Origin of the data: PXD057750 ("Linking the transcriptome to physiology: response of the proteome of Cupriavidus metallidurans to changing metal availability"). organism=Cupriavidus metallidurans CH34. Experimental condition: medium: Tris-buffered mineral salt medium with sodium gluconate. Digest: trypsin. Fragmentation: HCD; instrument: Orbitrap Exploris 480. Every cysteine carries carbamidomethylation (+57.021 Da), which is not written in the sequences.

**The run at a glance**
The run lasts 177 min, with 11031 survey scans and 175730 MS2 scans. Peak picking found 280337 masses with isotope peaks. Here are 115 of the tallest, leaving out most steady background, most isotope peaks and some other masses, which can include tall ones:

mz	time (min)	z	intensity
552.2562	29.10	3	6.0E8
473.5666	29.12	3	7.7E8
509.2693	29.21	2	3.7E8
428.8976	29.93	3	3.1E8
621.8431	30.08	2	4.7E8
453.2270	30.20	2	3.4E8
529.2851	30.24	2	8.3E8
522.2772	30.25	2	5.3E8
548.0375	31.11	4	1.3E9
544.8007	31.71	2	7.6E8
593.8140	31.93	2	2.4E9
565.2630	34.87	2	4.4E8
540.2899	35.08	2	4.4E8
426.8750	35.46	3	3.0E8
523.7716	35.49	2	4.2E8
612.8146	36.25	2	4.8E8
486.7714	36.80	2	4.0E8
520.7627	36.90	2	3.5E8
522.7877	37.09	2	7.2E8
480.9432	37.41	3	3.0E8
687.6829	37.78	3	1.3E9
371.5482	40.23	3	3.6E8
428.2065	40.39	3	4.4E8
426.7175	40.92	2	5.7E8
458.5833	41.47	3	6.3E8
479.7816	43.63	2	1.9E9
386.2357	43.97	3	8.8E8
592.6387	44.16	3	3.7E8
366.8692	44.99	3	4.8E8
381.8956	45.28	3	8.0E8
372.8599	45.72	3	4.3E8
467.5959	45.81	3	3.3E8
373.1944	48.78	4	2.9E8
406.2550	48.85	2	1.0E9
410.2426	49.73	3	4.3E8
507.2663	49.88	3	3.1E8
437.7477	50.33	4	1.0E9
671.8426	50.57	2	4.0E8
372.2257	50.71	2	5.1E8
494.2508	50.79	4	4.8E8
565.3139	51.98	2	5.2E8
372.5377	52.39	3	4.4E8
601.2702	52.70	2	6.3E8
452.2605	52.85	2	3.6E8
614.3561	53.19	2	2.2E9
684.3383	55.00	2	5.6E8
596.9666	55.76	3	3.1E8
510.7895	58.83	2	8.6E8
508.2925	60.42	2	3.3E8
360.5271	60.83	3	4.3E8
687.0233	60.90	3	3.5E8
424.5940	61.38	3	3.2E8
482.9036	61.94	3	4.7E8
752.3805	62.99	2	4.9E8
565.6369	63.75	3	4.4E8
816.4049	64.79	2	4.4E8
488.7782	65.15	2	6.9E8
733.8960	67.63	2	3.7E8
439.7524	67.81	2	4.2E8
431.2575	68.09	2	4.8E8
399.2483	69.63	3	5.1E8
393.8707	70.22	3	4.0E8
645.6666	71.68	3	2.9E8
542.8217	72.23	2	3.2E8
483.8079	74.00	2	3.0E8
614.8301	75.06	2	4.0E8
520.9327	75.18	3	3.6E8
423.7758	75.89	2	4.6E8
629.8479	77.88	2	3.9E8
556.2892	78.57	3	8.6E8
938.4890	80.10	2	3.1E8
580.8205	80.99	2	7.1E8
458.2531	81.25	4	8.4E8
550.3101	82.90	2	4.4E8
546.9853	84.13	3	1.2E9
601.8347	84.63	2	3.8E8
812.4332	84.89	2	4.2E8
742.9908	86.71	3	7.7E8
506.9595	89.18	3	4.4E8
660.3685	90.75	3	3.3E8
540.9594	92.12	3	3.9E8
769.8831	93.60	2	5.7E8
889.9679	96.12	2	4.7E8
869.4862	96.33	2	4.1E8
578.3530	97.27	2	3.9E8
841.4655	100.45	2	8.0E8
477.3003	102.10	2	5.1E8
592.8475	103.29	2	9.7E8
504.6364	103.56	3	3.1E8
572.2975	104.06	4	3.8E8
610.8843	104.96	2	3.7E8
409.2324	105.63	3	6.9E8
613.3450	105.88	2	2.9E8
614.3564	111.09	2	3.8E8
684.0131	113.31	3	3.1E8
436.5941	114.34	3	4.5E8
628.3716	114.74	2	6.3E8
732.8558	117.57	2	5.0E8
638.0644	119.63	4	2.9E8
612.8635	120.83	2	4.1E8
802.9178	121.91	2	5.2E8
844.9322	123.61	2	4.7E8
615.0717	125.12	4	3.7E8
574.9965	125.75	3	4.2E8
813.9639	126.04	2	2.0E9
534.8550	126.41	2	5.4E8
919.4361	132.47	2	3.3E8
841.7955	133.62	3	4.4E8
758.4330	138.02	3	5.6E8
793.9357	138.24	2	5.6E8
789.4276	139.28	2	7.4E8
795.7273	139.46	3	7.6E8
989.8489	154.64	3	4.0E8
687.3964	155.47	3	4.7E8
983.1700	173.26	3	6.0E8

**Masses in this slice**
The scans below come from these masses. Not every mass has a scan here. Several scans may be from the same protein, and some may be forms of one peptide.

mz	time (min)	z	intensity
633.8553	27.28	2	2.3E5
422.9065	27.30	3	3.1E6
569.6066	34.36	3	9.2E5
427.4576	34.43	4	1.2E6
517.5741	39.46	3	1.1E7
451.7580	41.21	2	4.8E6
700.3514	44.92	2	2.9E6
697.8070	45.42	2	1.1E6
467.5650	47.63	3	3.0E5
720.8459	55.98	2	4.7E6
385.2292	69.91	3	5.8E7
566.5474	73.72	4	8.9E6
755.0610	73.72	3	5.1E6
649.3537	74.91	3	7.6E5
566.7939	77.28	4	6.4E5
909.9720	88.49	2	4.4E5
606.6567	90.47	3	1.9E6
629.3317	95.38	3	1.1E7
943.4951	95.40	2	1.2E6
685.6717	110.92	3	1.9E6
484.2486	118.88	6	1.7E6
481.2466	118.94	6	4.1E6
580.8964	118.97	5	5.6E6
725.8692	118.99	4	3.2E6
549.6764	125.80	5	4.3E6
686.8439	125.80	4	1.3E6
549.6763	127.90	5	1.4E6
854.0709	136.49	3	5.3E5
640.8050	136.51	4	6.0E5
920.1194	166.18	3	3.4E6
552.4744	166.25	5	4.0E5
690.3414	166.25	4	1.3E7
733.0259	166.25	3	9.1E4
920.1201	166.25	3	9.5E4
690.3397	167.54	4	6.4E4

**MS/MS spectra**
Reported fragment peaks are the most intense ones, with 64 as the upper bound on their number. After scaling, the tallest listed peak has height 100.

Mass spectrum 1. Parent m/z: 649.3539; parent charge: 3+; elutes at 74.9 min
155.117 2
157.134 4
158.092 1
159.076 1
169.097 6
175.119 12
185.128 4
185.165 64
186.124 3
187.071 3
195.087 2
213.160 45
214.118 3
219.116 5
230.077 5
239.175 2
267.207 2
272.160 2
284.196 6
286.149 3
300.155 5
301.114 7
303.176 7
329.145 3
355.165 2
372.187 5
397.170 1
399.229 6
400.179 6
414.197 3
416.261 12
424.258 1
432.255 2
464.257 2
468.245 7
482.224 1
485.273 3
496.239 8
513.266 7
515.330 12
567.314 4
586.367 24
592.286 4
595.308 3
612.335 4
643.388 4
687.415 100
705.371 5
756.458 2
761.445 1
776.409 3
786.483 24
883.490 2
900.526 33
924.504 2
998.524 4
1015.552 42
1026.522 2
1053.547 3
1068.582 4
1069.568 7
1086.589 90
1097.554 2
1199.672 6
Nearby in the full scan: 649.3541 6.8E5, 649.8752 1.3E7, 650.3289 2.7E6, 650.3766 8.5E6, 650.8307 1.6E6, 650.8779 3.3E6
Peptide: KSVALSGIAAGNTALCTVGR, 0.90
Source protein: Citrate synthase (prpC, Q1LN07)
Peak labels:
ion	m/z
y1	175.119
y4	432.255
y5	592.286
y6	705.371
y7	776.409
b7	643.388
b8	756.458
y1-17	158.092
b14-18^2+	612.335

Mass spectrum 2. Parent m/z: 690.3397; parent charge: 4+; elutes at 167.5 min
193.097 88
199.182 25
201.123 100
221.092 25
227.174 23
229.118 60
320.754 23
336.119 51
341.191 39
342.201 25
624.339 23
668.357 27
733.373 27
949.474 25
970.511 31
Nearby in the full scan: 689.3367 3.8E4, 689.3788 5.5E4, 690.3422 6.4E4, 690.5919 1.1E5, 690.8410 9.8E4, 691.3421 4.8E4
Peptide: GYDILDIADTCEFEEIAHLLVHGK, 0.60; or something else, 0.40
Source protein: Citrate synthase (prpC, Q1LN07), if the peptide is right
Peak labels:
ion	m/z
y3	341.191
y16^2+	949.474
b2	221.092
b3	336.119
a2	193.097
internal DIL	342.201

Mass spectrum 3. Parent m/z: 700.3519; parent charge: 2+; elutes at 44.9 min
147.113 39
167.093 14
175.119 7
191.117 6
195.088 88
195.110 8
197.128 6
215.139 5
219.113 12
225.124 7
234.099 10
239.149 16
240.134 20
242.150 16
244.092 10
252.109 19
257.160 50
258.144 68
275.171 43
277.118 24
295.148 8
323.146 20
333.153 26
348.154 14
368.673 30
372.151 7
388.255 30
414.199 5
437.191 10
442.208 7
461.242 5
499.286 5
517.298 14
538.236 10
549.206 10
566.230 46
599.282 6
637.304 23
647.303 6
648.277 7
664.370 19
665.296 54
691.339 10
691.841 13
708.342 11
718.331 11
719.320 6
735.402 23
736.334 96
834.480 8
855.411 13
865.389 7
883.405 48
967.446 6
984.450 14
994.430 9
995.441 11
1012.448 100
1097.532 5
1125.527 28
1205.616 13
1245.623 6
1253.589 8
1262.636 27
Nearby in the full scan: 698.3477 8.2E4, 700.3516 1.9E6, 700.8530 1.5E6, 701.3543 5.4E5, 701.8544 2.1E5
Peptide: HGGANEVAFEIQK, 0.99
Source protein: Citrate synthase (prpC, Q1LN07)
Peak labels:
ion	m/z
y1	147.113
y2	275.171
y3	388.255
y4	517.298
y5	664.370
y6	735.402
y11	1205.616
y12	1262.636
b2	195.088
b3	252.109
b4	323.146
b5	437.191
b6	566.230
b7	665.296
b7^2+	333.153
b8	736.334
b8^2+	368.673
b9	883.405
b9^2+	442.208
b10	1012.448
b11	1125.527
b12	1253.589
y2-18	257.160
y2-17	258.144
y4-18	499.286
b3-18	234.099
b6-17	549.206
b7-17	648.277
b8-18	718.331
b9-18	865.389
b10-18	994.430
a2	167.093
a6	538.236
a7	637.304
a8	708.342
a9	855.411
a10	984.450
a11	1097.532
precursor-17^2+	691.841
internal AF-28	191.117
internal AF	219.113
internal IQ	242.150
internal NE	244.092
internal FE	277.118
internal AFE	348.154
internal GANE	372.151
internal ANEV	414.199
internal AFEI	461.242
b10-18 13C	995.441

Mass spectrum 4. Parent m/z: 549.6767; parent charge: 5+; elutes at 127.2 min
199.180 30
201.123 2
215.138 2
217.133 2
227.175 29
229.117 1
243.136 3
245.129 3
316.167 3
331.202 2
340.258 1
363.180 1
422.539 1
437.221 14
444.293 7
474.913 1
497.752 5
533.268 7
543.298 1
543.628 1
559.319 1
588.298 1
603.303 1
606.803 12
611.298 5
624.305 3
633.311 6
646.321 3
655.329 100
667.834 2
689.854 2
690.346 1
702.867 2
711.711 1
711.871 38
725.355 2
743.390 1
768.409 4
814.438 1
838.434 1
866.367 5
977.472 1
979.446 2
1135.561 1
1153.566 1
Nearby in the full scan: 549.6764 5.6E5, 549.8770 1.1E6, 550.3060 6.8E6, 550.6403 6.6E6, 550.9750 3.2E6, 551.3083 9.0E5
Peptide: IEVETDDDSIAAHFLHLLHGEAPSK, 0.90
Source protein: Citrate synthase (prpC, Q1LN07)
Peak labels:
ion	m/z
y3	331.202
y6	588.298
y7	725.355
y7^2+	363.180
y8	838.434
y13^2+	743.390
y15^2+	814.438
y15^3+	543.298
b2	243.136
a2	215.138
y15^3+ 13C	543.628

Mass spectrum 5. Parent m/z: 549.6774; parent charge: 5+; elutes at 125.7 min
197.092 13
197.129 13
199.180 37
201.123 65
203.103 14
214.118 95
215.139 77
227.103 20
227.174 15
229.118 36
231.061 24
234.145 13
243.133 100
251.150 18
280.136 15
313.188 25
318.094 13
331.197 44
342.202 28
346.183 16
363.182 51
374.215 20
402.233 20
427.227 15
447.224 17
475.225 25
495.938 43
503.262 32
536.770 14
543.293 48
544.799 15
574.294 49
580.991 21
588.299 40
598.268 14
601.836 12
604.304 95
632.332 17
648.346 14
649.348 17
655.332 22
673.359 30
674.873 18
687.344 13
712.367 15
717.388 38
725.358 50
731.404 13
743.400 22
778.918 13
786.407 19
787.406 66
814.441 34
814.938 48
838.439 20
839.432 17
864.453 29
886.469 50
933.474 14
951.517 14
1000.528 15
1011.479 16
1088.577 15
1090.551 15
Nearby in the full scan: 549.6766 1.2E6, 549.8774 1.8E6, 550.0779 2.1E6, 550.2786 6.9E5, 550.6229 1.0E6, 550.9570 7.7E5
Same precursor as scan 4, but 2 min earlier. Shared peaks include that scan's y3, y6, y7, y7^2+, y8, y13^2+, y15^2+ and y15^3+.
Peptide: IEVETDDDSIAAHFLHLLHGEAPSK, 0.99
Source protein: Citrate synthase (prpC, Q1LN07)
Peak labels:
ion	m/z
y2	234.145
y3	331.197
y4	402.233
y6	588.299
y7	725.358
y7^2+	363.182
y8	838.439
y9	951.517
y10	1088.577
y10^2+	544.799
y12^2+	674.873
y13^2+	743.400
y13^3+	495.938
y14^2+	778.918
y15^2+	814.441
y15^3+	543.293
y16^3+	580.991
y18^3+	648.346
b2	243.133
b3	342.202
y3-18	313.188
a2	215.139
internal DDS	318.094
y15^2+ 13C	814.938

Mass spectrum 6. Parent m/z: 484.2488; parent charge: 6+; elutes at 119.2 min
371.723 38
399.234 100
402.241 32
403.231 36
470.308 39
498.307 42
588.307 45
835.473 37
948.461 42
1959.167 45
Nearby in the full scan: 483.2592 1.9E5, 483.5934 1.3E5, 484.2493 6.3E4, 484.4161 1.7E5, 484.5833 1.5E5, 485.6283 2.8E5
Against scan 5, the neutral mass is about 156.10 Da heavier. The peaks in common include scan 5's y4 and y6. Shifted by that mass: that scan's b2 to 399.234 (b3 here), b3 to 498.307 (b4 here).
Peptide: RIEVETDDDSIAAHFLHLLHGEAPSK, 0.60; or something else, 0.40
Source protein: Citrate synthase (prpC, Q1LN07), if the peptide is right
Peak labels:
ion	m/z
y4	402.241
y6	588.307
b3	399.234
b4	498.307
a4	470.308

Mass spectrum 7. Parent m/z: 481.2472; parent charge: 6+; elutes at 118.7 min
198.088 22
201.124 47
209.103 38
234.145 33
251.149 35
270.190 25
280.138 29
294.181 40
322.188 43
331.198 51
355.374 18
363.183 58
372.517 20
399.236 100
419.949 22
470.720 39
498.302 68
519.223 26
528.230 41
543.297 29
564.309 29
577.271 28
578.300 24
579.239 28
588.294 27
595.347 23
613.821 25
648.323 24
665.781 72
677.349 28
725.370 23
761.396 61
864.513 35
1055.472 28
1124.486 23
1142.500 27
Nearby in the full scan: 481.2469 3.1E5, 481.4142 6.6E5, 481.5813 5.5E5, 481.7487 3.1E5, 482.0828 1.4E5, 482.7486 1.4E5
Peptide: RIEVET[Dehydrated]DDDSIAAHFLHLLHGEAPSK, 0.15; or RIEVETD[Dehydrated]DDSIAAHFLHLLHGEAPSK, 0.10; or RIEVETDD[Dehydrated]DSIAAHFLHLLHGEAPSK, 0.10; or RIEVE[Dehydrated]TDDDSIAAHFLHLLHGEAPSK, 0.05; or something else, 0.60
Too few site-determining ions to place the modification firmly.
Source protein: Citrate synthase (prpC, Q1LN07), if the peptide is right
Peak labels, taking the likeliest candidate:
ion	m/z
y2	234.145
y3	331.198
y6	588.294
y7	725.370
y7^2+	363.183
y15^3+	543.297
b2	270.190
b3	399.236
b4	498.302
b8^2+	470.720
b9	1055.472
b9^2+	528.230
b10	1142.500
b9-18^2+	519.223
b10-18	1124.486
internal SI	201.124
internal AH	209.103
internal LH	251.149
internal AAH	280.138

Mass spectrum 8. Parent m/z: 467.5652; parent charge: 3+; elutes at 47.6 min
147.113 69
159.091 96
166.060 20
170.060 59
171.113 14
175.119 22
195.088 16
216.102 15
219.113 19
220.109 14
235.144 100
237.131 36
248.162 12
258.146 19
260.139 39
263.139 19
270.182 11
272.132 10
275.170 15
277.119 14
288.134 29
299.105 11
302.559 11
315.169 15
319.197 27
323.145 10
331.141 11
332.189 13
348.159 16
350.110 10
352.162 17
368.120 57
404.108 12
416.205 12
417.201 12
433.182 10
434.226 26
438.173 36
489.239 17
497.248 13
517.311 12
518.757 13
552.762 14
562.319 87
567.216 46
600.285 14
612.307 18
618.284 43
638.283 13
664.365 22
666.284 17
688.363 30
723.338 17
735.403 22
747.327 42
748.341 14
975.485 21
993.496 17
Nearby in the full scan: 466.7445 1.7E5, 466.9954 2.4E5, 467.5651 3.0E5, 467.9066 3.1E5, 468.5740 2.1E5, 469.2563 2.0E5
Relative to scan 3, this peptide measures about 0.98 Da heavier. Shared peaks include that scan's b2, b4, y1, y2, y5 and y6. Moved by the same mass: scan 3's b5 to 438.173, b6 to 567.216, b7 to 666.284.
Peptide: HGGAN[Deamidated]EVAFEIQK, 0.98
Source protein: Citrate synthase (prpC, Q1LN07)
Peak labels:
ion	m/z
y1	147.113
y2	275.170
y5	664.365
y6	735.403
b2	195.088
b4	323.145
b5	438.173
b6	567.216
b7	666.284
y2-17	258.146

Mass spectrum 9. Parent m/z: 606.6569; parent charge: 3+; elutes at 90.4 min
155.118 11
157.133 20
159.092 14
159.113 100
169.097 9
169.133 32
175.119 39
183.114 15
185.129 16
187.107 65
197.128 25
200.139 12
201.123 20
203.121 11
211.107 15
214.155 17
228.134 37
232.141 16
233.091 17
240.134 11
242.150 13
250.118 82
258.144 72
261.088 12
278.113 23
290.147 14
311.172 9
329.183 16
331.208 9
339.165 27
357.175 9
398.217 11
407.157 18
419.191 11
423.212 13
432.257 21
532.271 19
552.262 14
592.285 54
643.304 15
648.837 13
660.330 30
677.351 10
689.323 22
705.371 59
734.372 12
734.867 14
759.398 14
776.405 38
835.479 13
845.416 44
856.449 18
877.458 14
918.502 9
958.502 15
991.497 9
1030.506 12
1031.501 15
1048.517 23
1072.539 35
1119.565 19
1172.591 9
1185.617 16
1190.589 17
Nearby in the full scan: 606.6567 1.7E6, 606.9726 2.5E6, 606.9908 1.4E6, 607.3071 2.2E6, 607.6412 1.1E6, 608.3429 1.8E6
Against scan 1, this peptide measures about 128.09 Da lighter. The peaks in common include scan 1's y1, y4, y5, y6 and y7.
Peptide: SVALSGIAAGNTALCTVGR, 0.99
Source protein: Citrate synthase (prpC, Q1LN07)
Peak labels:
ion	m/z
y1	175.119
y2	232.141
y3	331.208
y4	432.257
y5	592.285
y6	705.371
y7	776.405
y8	877.458
y9	991.497
y10	1048.517
y11	1119.565
y12	1190.589
b2	187.107
b3	258.144
y10-18	1030.506
y10-17	1031.501
y12-18	1172.591
b2-18	169.097
b3-18	240.134
a2	159.113
internal AL-28	157.133
internal LS-18	183.114
internal AL	185.129
internal LS	201.123
internal GIA	242.150
internal ALSG	329.183
Probably co-isolated: IFHSIIVHYQDNVPVQIEDR (4+), giving y2 290.147, b3 398.217, y3 419.191, y4 532.271, y5 660.330, y6 759.398, y7 856.449

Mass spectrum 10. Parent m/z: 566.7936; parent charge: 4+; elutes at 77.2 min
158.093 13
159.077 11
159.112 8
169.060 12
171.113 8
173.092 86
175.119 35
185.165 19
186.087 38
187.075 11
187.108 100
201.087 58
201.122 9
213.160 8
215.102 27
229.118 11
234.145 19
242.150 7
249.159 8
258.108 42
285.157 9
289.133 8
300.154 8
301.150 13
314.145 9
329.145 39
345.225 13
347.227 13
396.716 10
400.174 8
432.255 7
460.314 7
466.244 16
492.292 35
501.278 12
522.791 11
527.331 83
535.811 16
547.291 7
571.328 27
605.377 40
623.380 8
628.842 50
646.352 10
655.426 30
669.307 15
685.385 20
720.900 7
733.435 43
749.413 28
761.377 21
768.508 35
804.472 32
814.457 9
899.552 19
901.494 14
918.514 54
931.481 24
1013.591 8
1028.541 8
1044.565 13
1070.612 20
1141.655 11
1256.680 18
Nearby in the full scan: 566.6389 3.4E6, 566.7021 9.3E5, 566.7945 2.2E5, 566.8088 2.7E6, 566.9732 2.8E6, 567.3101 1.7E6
Peptide: TGVSVLGTVLPEKDDHN[Deamidated]TPGAR, 0.40; or something else, 0.60
Source protein: Citrate synthase (prpC, Q1LN07), if the peptide is right
Peak labels:
ion	m/z
y1	175.119
y5	501.278
y12^2+	669.307
b2	159.077
y1-17	158.093

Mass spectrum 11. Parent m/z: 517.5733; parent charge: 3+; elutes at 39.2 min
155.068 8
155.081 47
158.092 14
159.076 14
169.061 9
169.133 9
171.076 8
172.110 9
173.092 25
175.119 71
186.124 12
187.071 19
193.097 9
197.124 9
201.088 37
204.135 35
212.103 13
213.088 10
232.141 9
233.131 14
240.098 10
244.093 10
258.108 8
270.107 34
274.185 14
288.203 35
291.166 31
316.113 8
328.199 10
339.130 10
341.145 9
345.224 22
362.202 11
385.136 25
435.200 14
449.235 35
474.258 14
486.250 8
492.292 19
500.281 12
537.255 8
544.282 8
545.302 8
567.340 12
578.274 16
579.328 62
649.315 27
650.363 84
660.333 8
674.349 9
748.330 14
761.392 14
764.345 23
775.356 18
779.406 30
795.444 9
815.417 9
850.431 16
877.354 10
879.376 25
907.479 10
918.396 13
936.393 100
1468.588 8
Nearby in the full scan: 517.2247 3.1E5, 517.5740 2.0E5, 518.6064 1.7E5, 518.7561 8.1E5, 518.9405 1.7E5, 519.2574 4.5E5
Peptide: RYDTPDEAEADIR, 0.65; or something else, 0.35
Source protein: Citrate synthase (prpC, Q1LN07), if the peptide is right
Peak labels:
ion	m/z
y1	175.119
y2	288.203
y4	474.258
y6	674.349
b3	435.200
b6	748.330
b7	877.354
y1-17	158.092

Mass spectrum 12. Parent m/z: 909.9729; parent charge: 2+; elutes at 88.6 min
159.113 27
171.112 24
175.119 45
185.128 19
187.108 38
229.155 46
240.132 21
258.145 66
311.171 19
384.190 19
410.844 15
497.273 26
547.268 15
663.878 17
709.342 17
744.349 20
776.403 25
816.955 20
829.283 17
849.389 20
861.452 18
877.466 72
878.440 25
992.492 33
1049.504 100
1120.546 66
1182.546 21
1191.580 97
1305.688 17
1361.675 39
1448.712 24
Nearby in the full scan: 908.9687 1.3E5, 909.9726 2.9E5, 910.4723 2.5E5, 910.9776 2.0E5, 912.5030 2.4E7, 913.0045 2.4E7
Against scan 9, this peptide measures about 0.98 Da heavier. Recurring here: that scan's b2, b3, y1, y7 and y8. Shifted by that mass: that scan's y9 to 992.492, y10 to 1049.504, y11 to 1120.546, y12 to 1191.580.
Peptide: SVALSGIAAGN[Deamidated]TALCTVGR, 0.95
Source protein: Citrate synthase (prpC, Q1LN07)
Peak labels:
ion	m/z
y1	175.119
y7	776.403
y8	877.466
y9	992.492
y10	1049.504
y11	1120.546
y12	1191.580
y14	1361.675
y15	1448.712
b2	187.108
b3	258.145
b3-18	240.132
b6-18	497.273
a2	159.113
internal VA	171.112
internal AL	185.128

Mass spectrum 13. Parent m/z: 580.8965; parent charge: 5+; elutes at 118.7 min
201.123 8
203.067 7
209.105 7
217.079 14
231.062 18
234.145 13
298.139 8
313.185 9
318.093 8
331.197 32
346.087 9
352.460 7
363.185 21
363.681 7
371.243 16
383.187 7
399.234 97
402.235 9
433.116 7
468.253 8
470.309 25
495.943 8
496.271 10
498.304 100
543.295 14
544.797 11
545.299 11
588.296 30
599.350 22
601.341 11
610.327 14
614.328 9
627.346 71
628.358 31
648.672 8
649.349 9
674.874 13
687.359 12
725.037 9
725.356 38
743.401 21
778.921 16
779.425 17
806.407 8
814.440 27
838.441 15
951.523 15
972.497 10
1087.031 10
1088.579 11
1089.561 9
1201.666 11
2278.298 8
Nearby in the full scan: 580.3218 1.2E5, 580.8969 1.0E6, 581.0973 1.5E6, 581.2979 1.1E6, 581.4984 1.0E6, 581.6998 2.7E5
Compared with scan 5, the neutral mass is about 156.10 Da heavier. Recurring here: scan 5's y10, y10^2+, y12^2+, y13^2+, y13^3+, y14^2+, y15^2+ and y15^3+. Shifted by that mass: scan 5's b2 to 399.234 (b3 here), b3 to 498.304 (b4 here).
Peptide: RIEVETDDDSIAAHFLHLLHGEAPSK, 0.99
Source protein: Citrate synthase (prpC, Q1LN07)
Peak labels:
ion	m/z
y2	234.145
y3	331.197
y4	402.235
y6	588.296
y7	725.356
y7^2+	363.185
y8	838.441
y9	951.523
y10	1088.579
y10^2+	544.797
y11	1201.666
y11^2+	601.341
y12^2+	674.874
y13^2+	743.401
y13^3+	495.943
y14^2+	778.921
y15^2+	814.440
y15^3+	543.295
y20^2+	1087.031
y20^3+	725.037
b3	399.234
b4	498.304
b5	627.346
y3-18	313.185
b5-17	610.327
a3	371.243
a4	470.309
a5	599.350
internal SI	201.123
internal DS	203.067
internal AH	209.105
internal DD	231.062
internal EAP	298.139
internal DDS	318.093
internal DDD	346.087
y10^2+ 13C	545.299
y14^2+ 13C	779.425

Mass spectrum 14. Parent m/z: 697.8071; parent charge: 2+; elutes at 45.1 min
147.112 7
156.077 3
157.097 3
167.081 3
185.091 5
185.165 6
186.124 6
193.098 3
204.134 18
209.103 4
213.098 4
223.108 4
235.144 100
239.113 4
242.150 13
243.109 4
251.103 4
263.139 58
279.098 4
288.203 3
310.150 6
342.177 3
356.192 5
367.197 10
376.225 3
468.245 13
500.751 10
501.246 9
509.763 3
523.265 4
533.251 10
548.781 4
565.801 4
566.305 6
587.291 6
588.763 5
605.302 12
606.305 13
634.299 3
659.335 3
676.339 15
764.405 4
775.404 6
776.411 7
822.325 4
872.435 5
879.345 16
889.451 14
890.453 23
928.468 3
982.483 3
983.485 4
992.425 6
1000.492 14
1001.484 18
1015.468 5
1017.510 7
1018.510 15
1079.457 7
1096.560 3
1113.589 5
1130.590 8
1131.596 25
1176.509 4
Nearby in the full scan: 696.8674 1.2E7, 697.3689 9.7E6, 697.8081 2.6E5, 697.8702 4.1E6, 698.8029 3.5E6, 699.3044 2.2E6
Peptide: YDTPDEAEADIR, 0.90
Source protein: Citrate synthase (prpC, Q1LN07)
Peak labels:
ion	m/z
y2	288.203
y9	1015.468
b2	279.098
a2	251.103
Probably co-isolated: YVIQNVAHTYGK (2+), giving y1 147.112, y2 204.134, b2 263.139, y3 367.197, b3 376.225, y4 468.245, y5 605.302, y6 676.339, y8 889.451, y9 1017.510, y10 1130.590

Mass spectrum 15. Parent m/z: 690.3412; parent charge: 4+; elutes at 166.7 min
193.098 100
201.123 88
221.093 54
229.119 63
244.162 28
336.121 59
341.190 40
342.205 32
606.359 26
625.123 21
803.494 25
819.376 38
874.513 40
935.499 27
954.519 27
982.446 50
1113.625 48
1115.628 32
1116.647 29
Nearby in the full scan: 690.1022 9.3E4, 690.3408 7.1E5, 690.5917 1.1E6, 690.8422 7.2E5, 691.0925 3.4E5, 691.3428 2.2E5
Peptide: GYDILDIADTCEFEEIAHLLVHGK, 0.90
Source protein: Citrate synthase (prpC, Q1LN07)
Peak labels:
ion	m/z
y3	341.190
y7	803.494
y8	874.513
y10	1116.647
b2	221.093
b3	336.121
a2	193.098
internal DI-28	201.123
internal DI	229.119

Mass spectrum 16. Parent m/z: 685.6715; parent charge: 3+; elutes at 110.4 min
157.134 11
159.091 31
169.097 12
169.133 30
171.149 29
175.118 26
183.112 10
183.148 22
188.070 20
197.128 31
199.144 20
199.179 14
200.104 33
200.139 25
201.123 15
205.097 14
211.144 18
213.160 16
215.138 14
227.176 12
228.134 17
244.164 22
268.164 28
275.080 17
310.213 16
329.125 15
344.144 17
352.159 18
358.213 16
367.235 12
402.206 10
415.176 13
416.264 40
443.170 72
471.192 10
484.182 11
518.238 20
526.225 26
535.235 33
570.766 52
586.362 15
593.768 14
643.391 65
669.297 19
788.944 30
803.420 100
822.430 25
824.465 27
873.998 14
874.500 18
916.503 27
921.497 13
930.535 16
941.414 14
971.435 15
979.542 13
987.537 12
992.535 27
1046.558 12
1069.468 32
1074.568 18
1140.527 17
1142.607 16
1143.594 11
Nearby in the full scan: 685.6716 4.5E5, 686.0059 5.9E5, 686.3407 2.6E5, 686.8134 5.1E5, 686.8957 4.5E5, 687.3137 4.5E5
Peptide: VVAGTGSDMYSAICGGIGALR, 0.90
Source protein: Citrate synthase (prpC, Q1LN07)
Peak labels:
ion	m/z
y1	175.118
y4	416.264
y6	586.362
y7	643.391
y8	803.420
y8^2+	402.206
y9	916.503
y10	987.537
y11	1074.568
b2	199.144
a2	171.149
internal VAG	228.134
internal CGG	275.080

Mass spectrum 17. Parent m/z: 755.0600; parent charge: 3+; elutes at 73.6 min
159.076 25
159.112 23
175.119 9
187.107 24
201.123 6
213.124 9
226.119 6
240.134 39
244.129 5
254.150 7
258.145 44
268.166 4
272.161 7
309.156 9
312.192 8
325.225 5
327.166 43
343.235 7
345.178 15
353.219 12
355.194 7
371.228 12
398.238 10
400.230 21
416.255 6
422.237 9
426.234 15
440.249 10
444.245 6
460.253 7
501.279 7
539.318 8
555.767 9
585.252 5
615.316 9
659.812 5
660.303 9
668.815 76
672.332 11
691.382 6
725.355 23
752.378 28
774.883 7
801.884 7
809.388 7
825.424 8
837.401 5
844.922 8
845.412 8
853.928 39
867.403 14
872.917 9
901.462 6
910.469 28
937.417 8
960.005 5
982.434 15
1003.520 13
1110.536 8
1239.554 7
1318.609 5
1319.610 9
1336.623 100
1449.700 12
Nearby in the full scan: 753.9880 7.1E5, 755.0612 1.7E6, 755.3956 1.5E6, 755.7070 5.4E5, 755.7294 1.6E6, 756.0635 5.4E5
Peptide: TGVSVLGTVLPEKDDHNTPGAR, 0.99
Source protein: Citrate synthase (prpC, Q1LN07)
Peak labels:
ion	m/z
y1	175.119
y4	400.230
y5	501.279
y6	615.316
y7	752.378
y8	867.403
y9	982.434
y10	1110.536
y10^2+	555.767
y12	1336.623
y12^2+	668.815
y13	1449.700
y13^2+	725.355
y14^2+	774.883
y15^2+	825.424
y16^2+	853.928
y17^2+	910.469
y18^2+	960.005
y19^2+	1003.520
b2	159.076
b3	258.145
b4	345.178
b5	444.245
y12-18	1318.609
y12-17	1319.610
y12-18^2+	659.812
y12-17^2+	660.303
y16-18^2+	844.922
y16-17^2+	845.412
y17-18^2+	901.462
b3-18	240.134
b4-18	327.166
b5-18	426.234
b6-18	539.318
internal VS-28	159.112
internal VS	187.107
internal TV	201.123
internal PGA	226.119
internal KD	244.129
internal LGT-18	254.150
internal LGT	272.161
internal PEK	355.194
internal VLGT	371.228
internal PEKDD	585.252

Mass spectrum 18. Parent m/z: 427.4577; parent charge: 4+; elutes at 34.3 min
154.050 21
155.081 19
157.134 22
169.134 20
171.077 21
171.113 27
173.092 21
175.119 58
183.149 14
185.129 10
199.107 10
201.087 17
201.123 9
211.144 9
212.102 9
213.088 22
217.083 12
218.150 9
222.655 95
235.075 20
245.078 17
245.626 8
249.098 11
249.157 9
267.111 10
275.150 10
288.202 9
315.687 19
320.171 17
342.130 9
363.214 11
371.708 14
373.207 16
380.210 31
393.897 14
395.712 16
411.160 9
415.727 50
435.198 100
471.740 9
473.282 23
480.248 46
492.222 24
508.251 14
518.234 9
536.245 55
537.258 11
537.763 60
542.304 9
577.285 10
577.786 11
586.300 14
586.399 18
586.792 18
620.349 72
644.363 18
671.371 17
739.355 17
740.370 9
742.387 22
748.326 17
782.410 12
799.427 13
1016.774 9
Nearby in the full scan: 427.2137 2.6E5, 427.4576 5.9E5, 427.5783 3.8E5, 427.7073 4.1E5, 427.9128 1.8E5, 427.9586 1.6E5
Peptide: RYDTPDEAEADIRR, 0.99
Source protein: Citrate synthase (prpC, Q1LN07)
Peak labels:
ion	m/z
y1	175.119
y3^2+	222.655
y5^2+	315.687
y6^2+	380.210
y7^2+	415.727
y8^2+	480.248
y9^2+	537.763
b2	320.171
b3	435.198
b4	536.245
b6	748.326
y4-17	542.304
y6-17	742.387
y8-17^2+	471.740
y10-18^2+	577.285
b4-18	518.234
a4	508.251
internal TP-28	171.113
internal EA-28	173.092
internal TP	199.107
internal EA	201.087
internal PD	213.088
internal DT	217.083
internal DE	245.078
internal PDE	342.130
y10-18^2+ 13C	577.786

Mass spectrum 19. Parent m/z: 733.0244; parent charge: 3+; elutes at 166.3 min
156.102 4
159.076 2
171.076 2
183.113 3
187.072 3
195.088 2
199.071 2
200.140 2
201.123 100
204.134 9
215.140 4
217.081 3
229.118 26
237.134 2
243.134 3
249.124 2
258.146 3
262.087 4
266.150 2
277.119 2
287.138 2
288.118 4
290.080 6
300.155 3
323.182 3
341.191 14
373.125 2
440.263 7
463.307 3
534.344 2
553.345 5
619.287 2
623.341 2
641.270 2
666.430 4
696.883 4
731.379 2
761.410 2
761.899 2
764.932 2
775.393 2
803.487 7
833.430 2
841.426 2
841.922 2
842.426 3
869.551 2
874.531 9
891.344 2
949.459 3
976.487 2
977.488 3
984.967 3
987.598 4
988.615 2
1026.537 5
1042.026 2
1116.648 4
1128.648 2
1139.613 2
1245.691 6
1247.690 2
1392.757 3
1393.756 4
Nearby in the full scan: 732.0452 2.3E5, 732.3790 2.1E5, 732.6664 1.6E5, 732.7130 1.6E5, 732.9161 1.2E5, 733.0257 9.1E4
Against scan 15, the neutral mass is about 561.28 Da lighter. The two peak together, so the shorter may have broken off the longer in the ion source. The peaks in common include scan 15's y3, y7, y8 and y10.
Peptide: DIADTCEFEEIAHLLVHGK, 0.99
Source protein: Citrate synthase (prpC, Q1LN07)
Peak labels:
ion	m/z
y2	204.134
y3	341.191
y4	440.263
y5	553.345
y6	666.430
y7	803.487
y8	874.531
y9	987.598
y10	1116.648
y11	1245.691
y11^2+	623.341
y12	1392.757
y12^2+	696.883
y13^2+	761.410
y14^2+	841.426
y16^2+	949.459
y17^2+	984.967
b2	229.118
b3	300.155
y3-18	323.182
a2	201.123
internal AD-28	159.076
internal AD	187.072
internal HG	195.088
internal DT-18	199.071
internal EI-28	215.140
internal DT	217.081
internal VH	237.134
internal EI	243.134
internal EF-28	249.124
internal TC	262.087
internal EF	277.119
internal ADT	288.118
internal CE	290.080
y14^2+ 13C	841.922
y14^2+ 13C2	842.426
y12 13C	1393.756

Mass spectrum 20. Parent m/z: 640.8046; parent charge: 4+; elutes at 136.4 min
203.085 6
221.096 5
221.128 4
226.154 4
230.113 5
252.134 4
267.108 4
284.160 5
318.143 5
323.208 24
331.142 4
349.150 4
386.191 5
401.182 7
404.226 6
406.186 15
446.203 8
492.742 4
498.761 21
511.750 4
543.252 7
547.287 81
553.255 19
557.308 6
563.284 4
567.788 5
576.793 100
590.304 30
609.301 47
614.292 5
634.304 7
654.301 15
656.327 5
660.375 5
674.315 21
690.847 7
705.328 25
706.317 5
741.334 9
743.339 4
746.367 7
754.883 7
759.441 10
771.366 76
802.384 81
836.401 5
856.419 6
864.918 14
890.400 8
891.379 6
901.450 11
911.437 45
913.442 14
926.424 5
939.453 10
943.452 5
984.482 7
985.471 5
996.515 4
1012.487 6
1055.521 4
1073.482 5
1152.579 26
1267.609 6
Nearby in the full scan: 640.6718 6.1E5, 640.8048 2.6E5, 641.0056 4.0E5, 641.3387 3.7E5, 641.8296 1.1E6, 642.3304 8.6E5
Peptide: AMQTSLILYAEHEFNASTFACR, 0.90
Source protein: Citrate synthase (prpC, Q1LN07)
Peak labels:
ion	m/z
y3	406.186
y4	553.255
y5	654.301
y6	741.334
y9	1073.482
b2	203.085
b3	331.142
y17-18^2+	1012.487
b6-18	614.292

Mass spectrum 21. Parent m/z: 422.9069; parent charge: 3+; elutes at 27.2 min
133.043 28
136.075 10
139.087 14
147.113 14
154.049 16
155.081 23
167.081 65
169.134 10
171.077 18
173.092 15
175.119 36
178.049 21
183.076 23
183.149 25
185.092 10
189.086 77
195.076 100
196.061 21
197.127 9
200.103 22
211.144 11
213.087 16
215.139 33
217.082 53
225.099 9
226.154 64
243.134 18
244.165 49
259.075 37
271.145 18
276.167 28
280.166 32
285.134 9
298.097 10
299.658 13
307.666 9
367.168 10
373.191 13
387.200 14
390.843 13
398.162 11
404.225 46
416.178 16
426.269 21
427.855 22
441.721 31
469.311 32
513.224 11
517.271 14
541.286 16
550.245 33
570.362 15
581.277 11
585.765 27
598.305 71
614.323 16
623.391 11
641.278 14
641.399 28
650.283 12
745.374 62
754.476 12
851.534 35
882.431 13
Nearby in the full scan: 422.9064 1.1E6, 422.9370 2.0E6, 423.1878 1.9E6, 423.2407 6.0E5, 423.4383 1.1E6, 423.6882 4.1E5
Peptide: SEAQPLATPKPK, 0.99
Source protein: Citrate synthase (prpC, Q1LN07)
Peak labels:
ion	m/z
y1	147.113
y2	244.165
y4	469.311
y5	570.362
y6	641.399
y7	754.476
y8	851.534
y8^2+	426.269
b2	217.082
b4	416.178
b5	513.224
y2-18	226.154
y6-18	623.391
b4-18	398.162
a2	189.086
Probably co-isolated: EM[Oxidation]LEAGCHFGHQTR (4+), giving y1 175.119, y2 276.167, y3 404.225, y4 541.286, y5 598.305, y6 745.374, y7 882.431

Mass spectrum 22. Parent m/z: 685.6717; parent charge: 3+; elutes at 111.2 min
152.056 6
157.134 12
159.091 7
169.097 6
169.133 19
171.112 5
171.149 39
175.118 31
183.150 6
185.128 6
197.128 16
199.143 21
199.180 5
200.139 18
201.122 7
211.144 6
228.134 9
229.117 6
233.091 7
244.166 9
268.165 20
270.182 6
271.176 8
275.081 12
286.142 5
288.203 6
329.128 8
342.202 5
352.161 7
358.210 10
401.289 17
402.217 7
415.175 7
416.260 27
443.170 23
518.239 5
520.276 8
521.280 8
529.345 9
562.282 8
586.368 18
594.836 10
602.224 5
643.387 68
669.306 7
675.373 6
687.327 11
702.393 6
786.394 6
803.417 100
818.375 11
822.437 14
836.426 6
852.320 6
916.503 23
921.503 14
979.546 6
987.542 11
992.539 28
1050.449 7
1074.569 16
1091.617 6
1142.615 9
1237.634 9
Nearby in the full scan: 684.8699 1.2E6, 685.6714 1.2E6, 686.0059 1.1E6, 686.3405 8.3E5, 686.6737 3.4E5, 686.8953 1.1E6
Same precursor as scan 16. Recurring here: scan 16's y1, y4, y6, y7, y8, y9, y10 and y11.
Peptide: VVAGTGSDMYSAICGGIGALR, 0.99
Source protein: Citrate synthase (prpC, Q1LN07)
Peak labels:
ion	m/z
y1	175.118
y2	288.203
y4	416.260
y5	529.345
y6	586.368
y7	643.387
y8	803.417
y8^2+	402.217
y9	916.503
y10	987.542
y11	1074.569
y12	1237.634
b2	199.143
b3	270.182
b8	687.327
b9	818.375
y2-17	271.176
y8-17	786.394
b11-18	1050.449
a2	171.149
internal AI-28	157.134
internal VA	171.112
internal AI	185.128
internal VAG	228.134
internal CGG	275.081

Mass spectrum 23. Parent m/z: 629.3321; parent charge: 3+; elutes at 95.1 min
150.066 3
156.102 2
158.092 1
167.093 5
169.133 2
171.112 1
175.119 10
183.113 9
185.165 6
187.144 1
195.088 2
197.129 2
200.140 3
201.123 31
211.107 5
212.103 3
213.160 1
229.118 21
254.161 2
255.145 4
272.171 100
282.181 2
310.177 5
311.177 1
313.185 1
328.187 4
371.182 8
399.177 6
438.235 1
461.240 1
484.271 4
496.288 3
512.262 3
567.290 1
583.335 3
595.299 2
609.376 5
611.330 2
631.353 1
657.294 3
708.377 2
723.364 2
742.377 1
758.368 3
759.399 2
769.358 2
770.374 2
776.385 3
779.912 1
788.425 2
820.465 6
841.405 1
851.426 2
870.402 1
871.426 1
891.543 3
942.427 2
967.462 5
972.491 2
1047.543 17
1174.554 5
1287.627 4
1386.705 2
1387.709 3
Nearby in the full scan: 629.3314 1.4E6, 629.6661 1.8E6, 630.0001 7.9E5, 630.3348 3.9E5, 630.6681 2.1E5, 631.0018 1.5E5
Peptide: EVVIGFGHPVYTISDPR, 0.90
Source protein: Citrate synthase (prpC, Q1LN07)
Peak labels:
ion	m/z
y1	175.119
y2	272.171
y7	851.426
y9	1047.543
y13^2+	723.364
y14^2+	779.912
b2	229.118
b3	328.187
y1-17	158.092
y2-18	254.161
y2-17	255.145
b2-18	211.107
b3-18	310.177
a2	201.123
internal GH-28	167.093
internal PV-28	169.133
internal IG	171.112
internal VI-28	185.165
internal GH	195.088
internal PV	197.129
internal VI	213.160
internal GFGH	399.177
internal PVYT	461.240

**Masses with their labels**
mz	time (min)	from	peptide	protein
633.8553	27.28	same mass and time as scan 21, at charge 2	SEAQPLATPKPK	prpC
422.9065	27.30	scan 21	SEAQPLATPKPK	prpC
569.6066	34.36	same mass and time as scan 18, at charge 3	RYDTPDEAEADIRR	prpC
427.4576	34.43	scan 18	RYDTPDEAEADIRR	prpC
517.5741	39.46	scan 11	RYDTPDEAEADIR (uncertain)	prpC, if the peptide is right
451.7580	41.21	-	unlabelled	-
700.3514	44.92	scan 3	HGGANEVAFEIQK	prpC
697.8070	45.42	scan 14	YDTPDEAEADIR	prpC
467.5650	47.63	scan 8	HGGAN[Deamidated]EVAFEIQK	prpC
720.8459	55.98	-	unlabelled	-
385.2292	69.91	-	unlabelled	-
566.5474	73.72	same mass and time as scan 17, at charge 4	TGVSVLGTVLPEKDDHNTPGAR	prpC
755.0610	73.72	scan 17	TGVSVLGTVLPEKDDHNTPGAR	prpC
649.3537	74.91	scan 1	KSVALSGIAAGNTALCTVGR	prpC
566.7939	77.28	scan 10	TGVSVLGTVLPEKDDHN[Deamidated]TPGAR (only a guess)	prpC, if the peptide is right
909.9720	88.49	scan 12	SVALSGIAAGN[Deamidated]TALCTVGR	prpC
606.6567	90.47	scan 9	SVALSGIAAGNTALCTVGR	prpC
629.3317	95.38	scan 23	EVVIGFGHPVYTISDPR	prpC
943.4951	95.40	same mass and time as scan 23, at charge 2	EVVIGFGHPVYTISDPR	prpC
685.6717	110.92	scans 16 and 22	VVAGTGSDMYSAICGGIGALR	prpC
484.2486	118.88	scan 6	RIEVETDDDSIAAHFLHLLHGEAPSK (uncertain)	prpC, if the peptide is right
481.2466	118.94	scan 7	RIEVET[Dehydrated]DDDSIAAHFLHLLHGEAPSK (only a guess)	prpC, if the peptide is right
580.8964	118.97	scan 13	RIEVETDDDSIAAHFLHLLHGEAPSK	prpC
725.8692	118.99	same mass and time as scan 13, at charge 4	RIEVETDDDSIAAHFLHLLHGEAPSK	prpC
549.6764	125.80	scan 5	IEVETDDDSIAAHFLHLLHGEAPSK	prpC
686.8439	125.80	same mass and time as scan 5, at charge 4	IEVETDDDSIAAHFLHLLHGEAPSK	prpC
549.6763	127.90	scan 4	IEVETDDDSIAAHFLHLLHGEAPSK	prpC
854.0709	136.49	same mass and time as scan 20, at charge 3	AMQTSLILYAEHEFNASTFACR	prpC
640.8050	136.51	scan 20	AMQTSLILYAEHEFNASTFACR	prpC
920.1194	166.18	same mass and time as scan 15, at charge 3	GYDILDIADTCEFEEIAHLLVHGK	prpC
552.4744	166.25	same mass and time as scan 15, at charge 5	GYDILDIADTCEFEEIAHLLVHGK	prpC
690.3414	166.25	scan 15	GYDILDIADTCEFEEIAHLLVHGK	prpC
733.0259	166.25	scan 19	DIADTCEFEEIAHLLVHGK	prpC
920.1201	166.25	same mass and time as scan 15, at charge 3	GYDILDIADTCEFEEIAHLLVHGK	prpC
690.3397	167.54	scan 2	GYDILDIADTCEFEEIAHLLVHGK (uncertain)	prpC, if the peptide is right

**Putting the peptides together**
- Scans 1, 3, 4, 5, 8, 9, 12, 13, 14, 15, 16, 17, 18, 19, 20, 21, 22 and 23: 14 peptides of Citrate synthase (prpC, Q1LN07). These scans cover residues 2-33, 42-65, 108-129, 155-180, 185-227, 231-257 and 263-279 of its 385 residues. Scans 2, 6, 7, 10 and 11 may belong here too.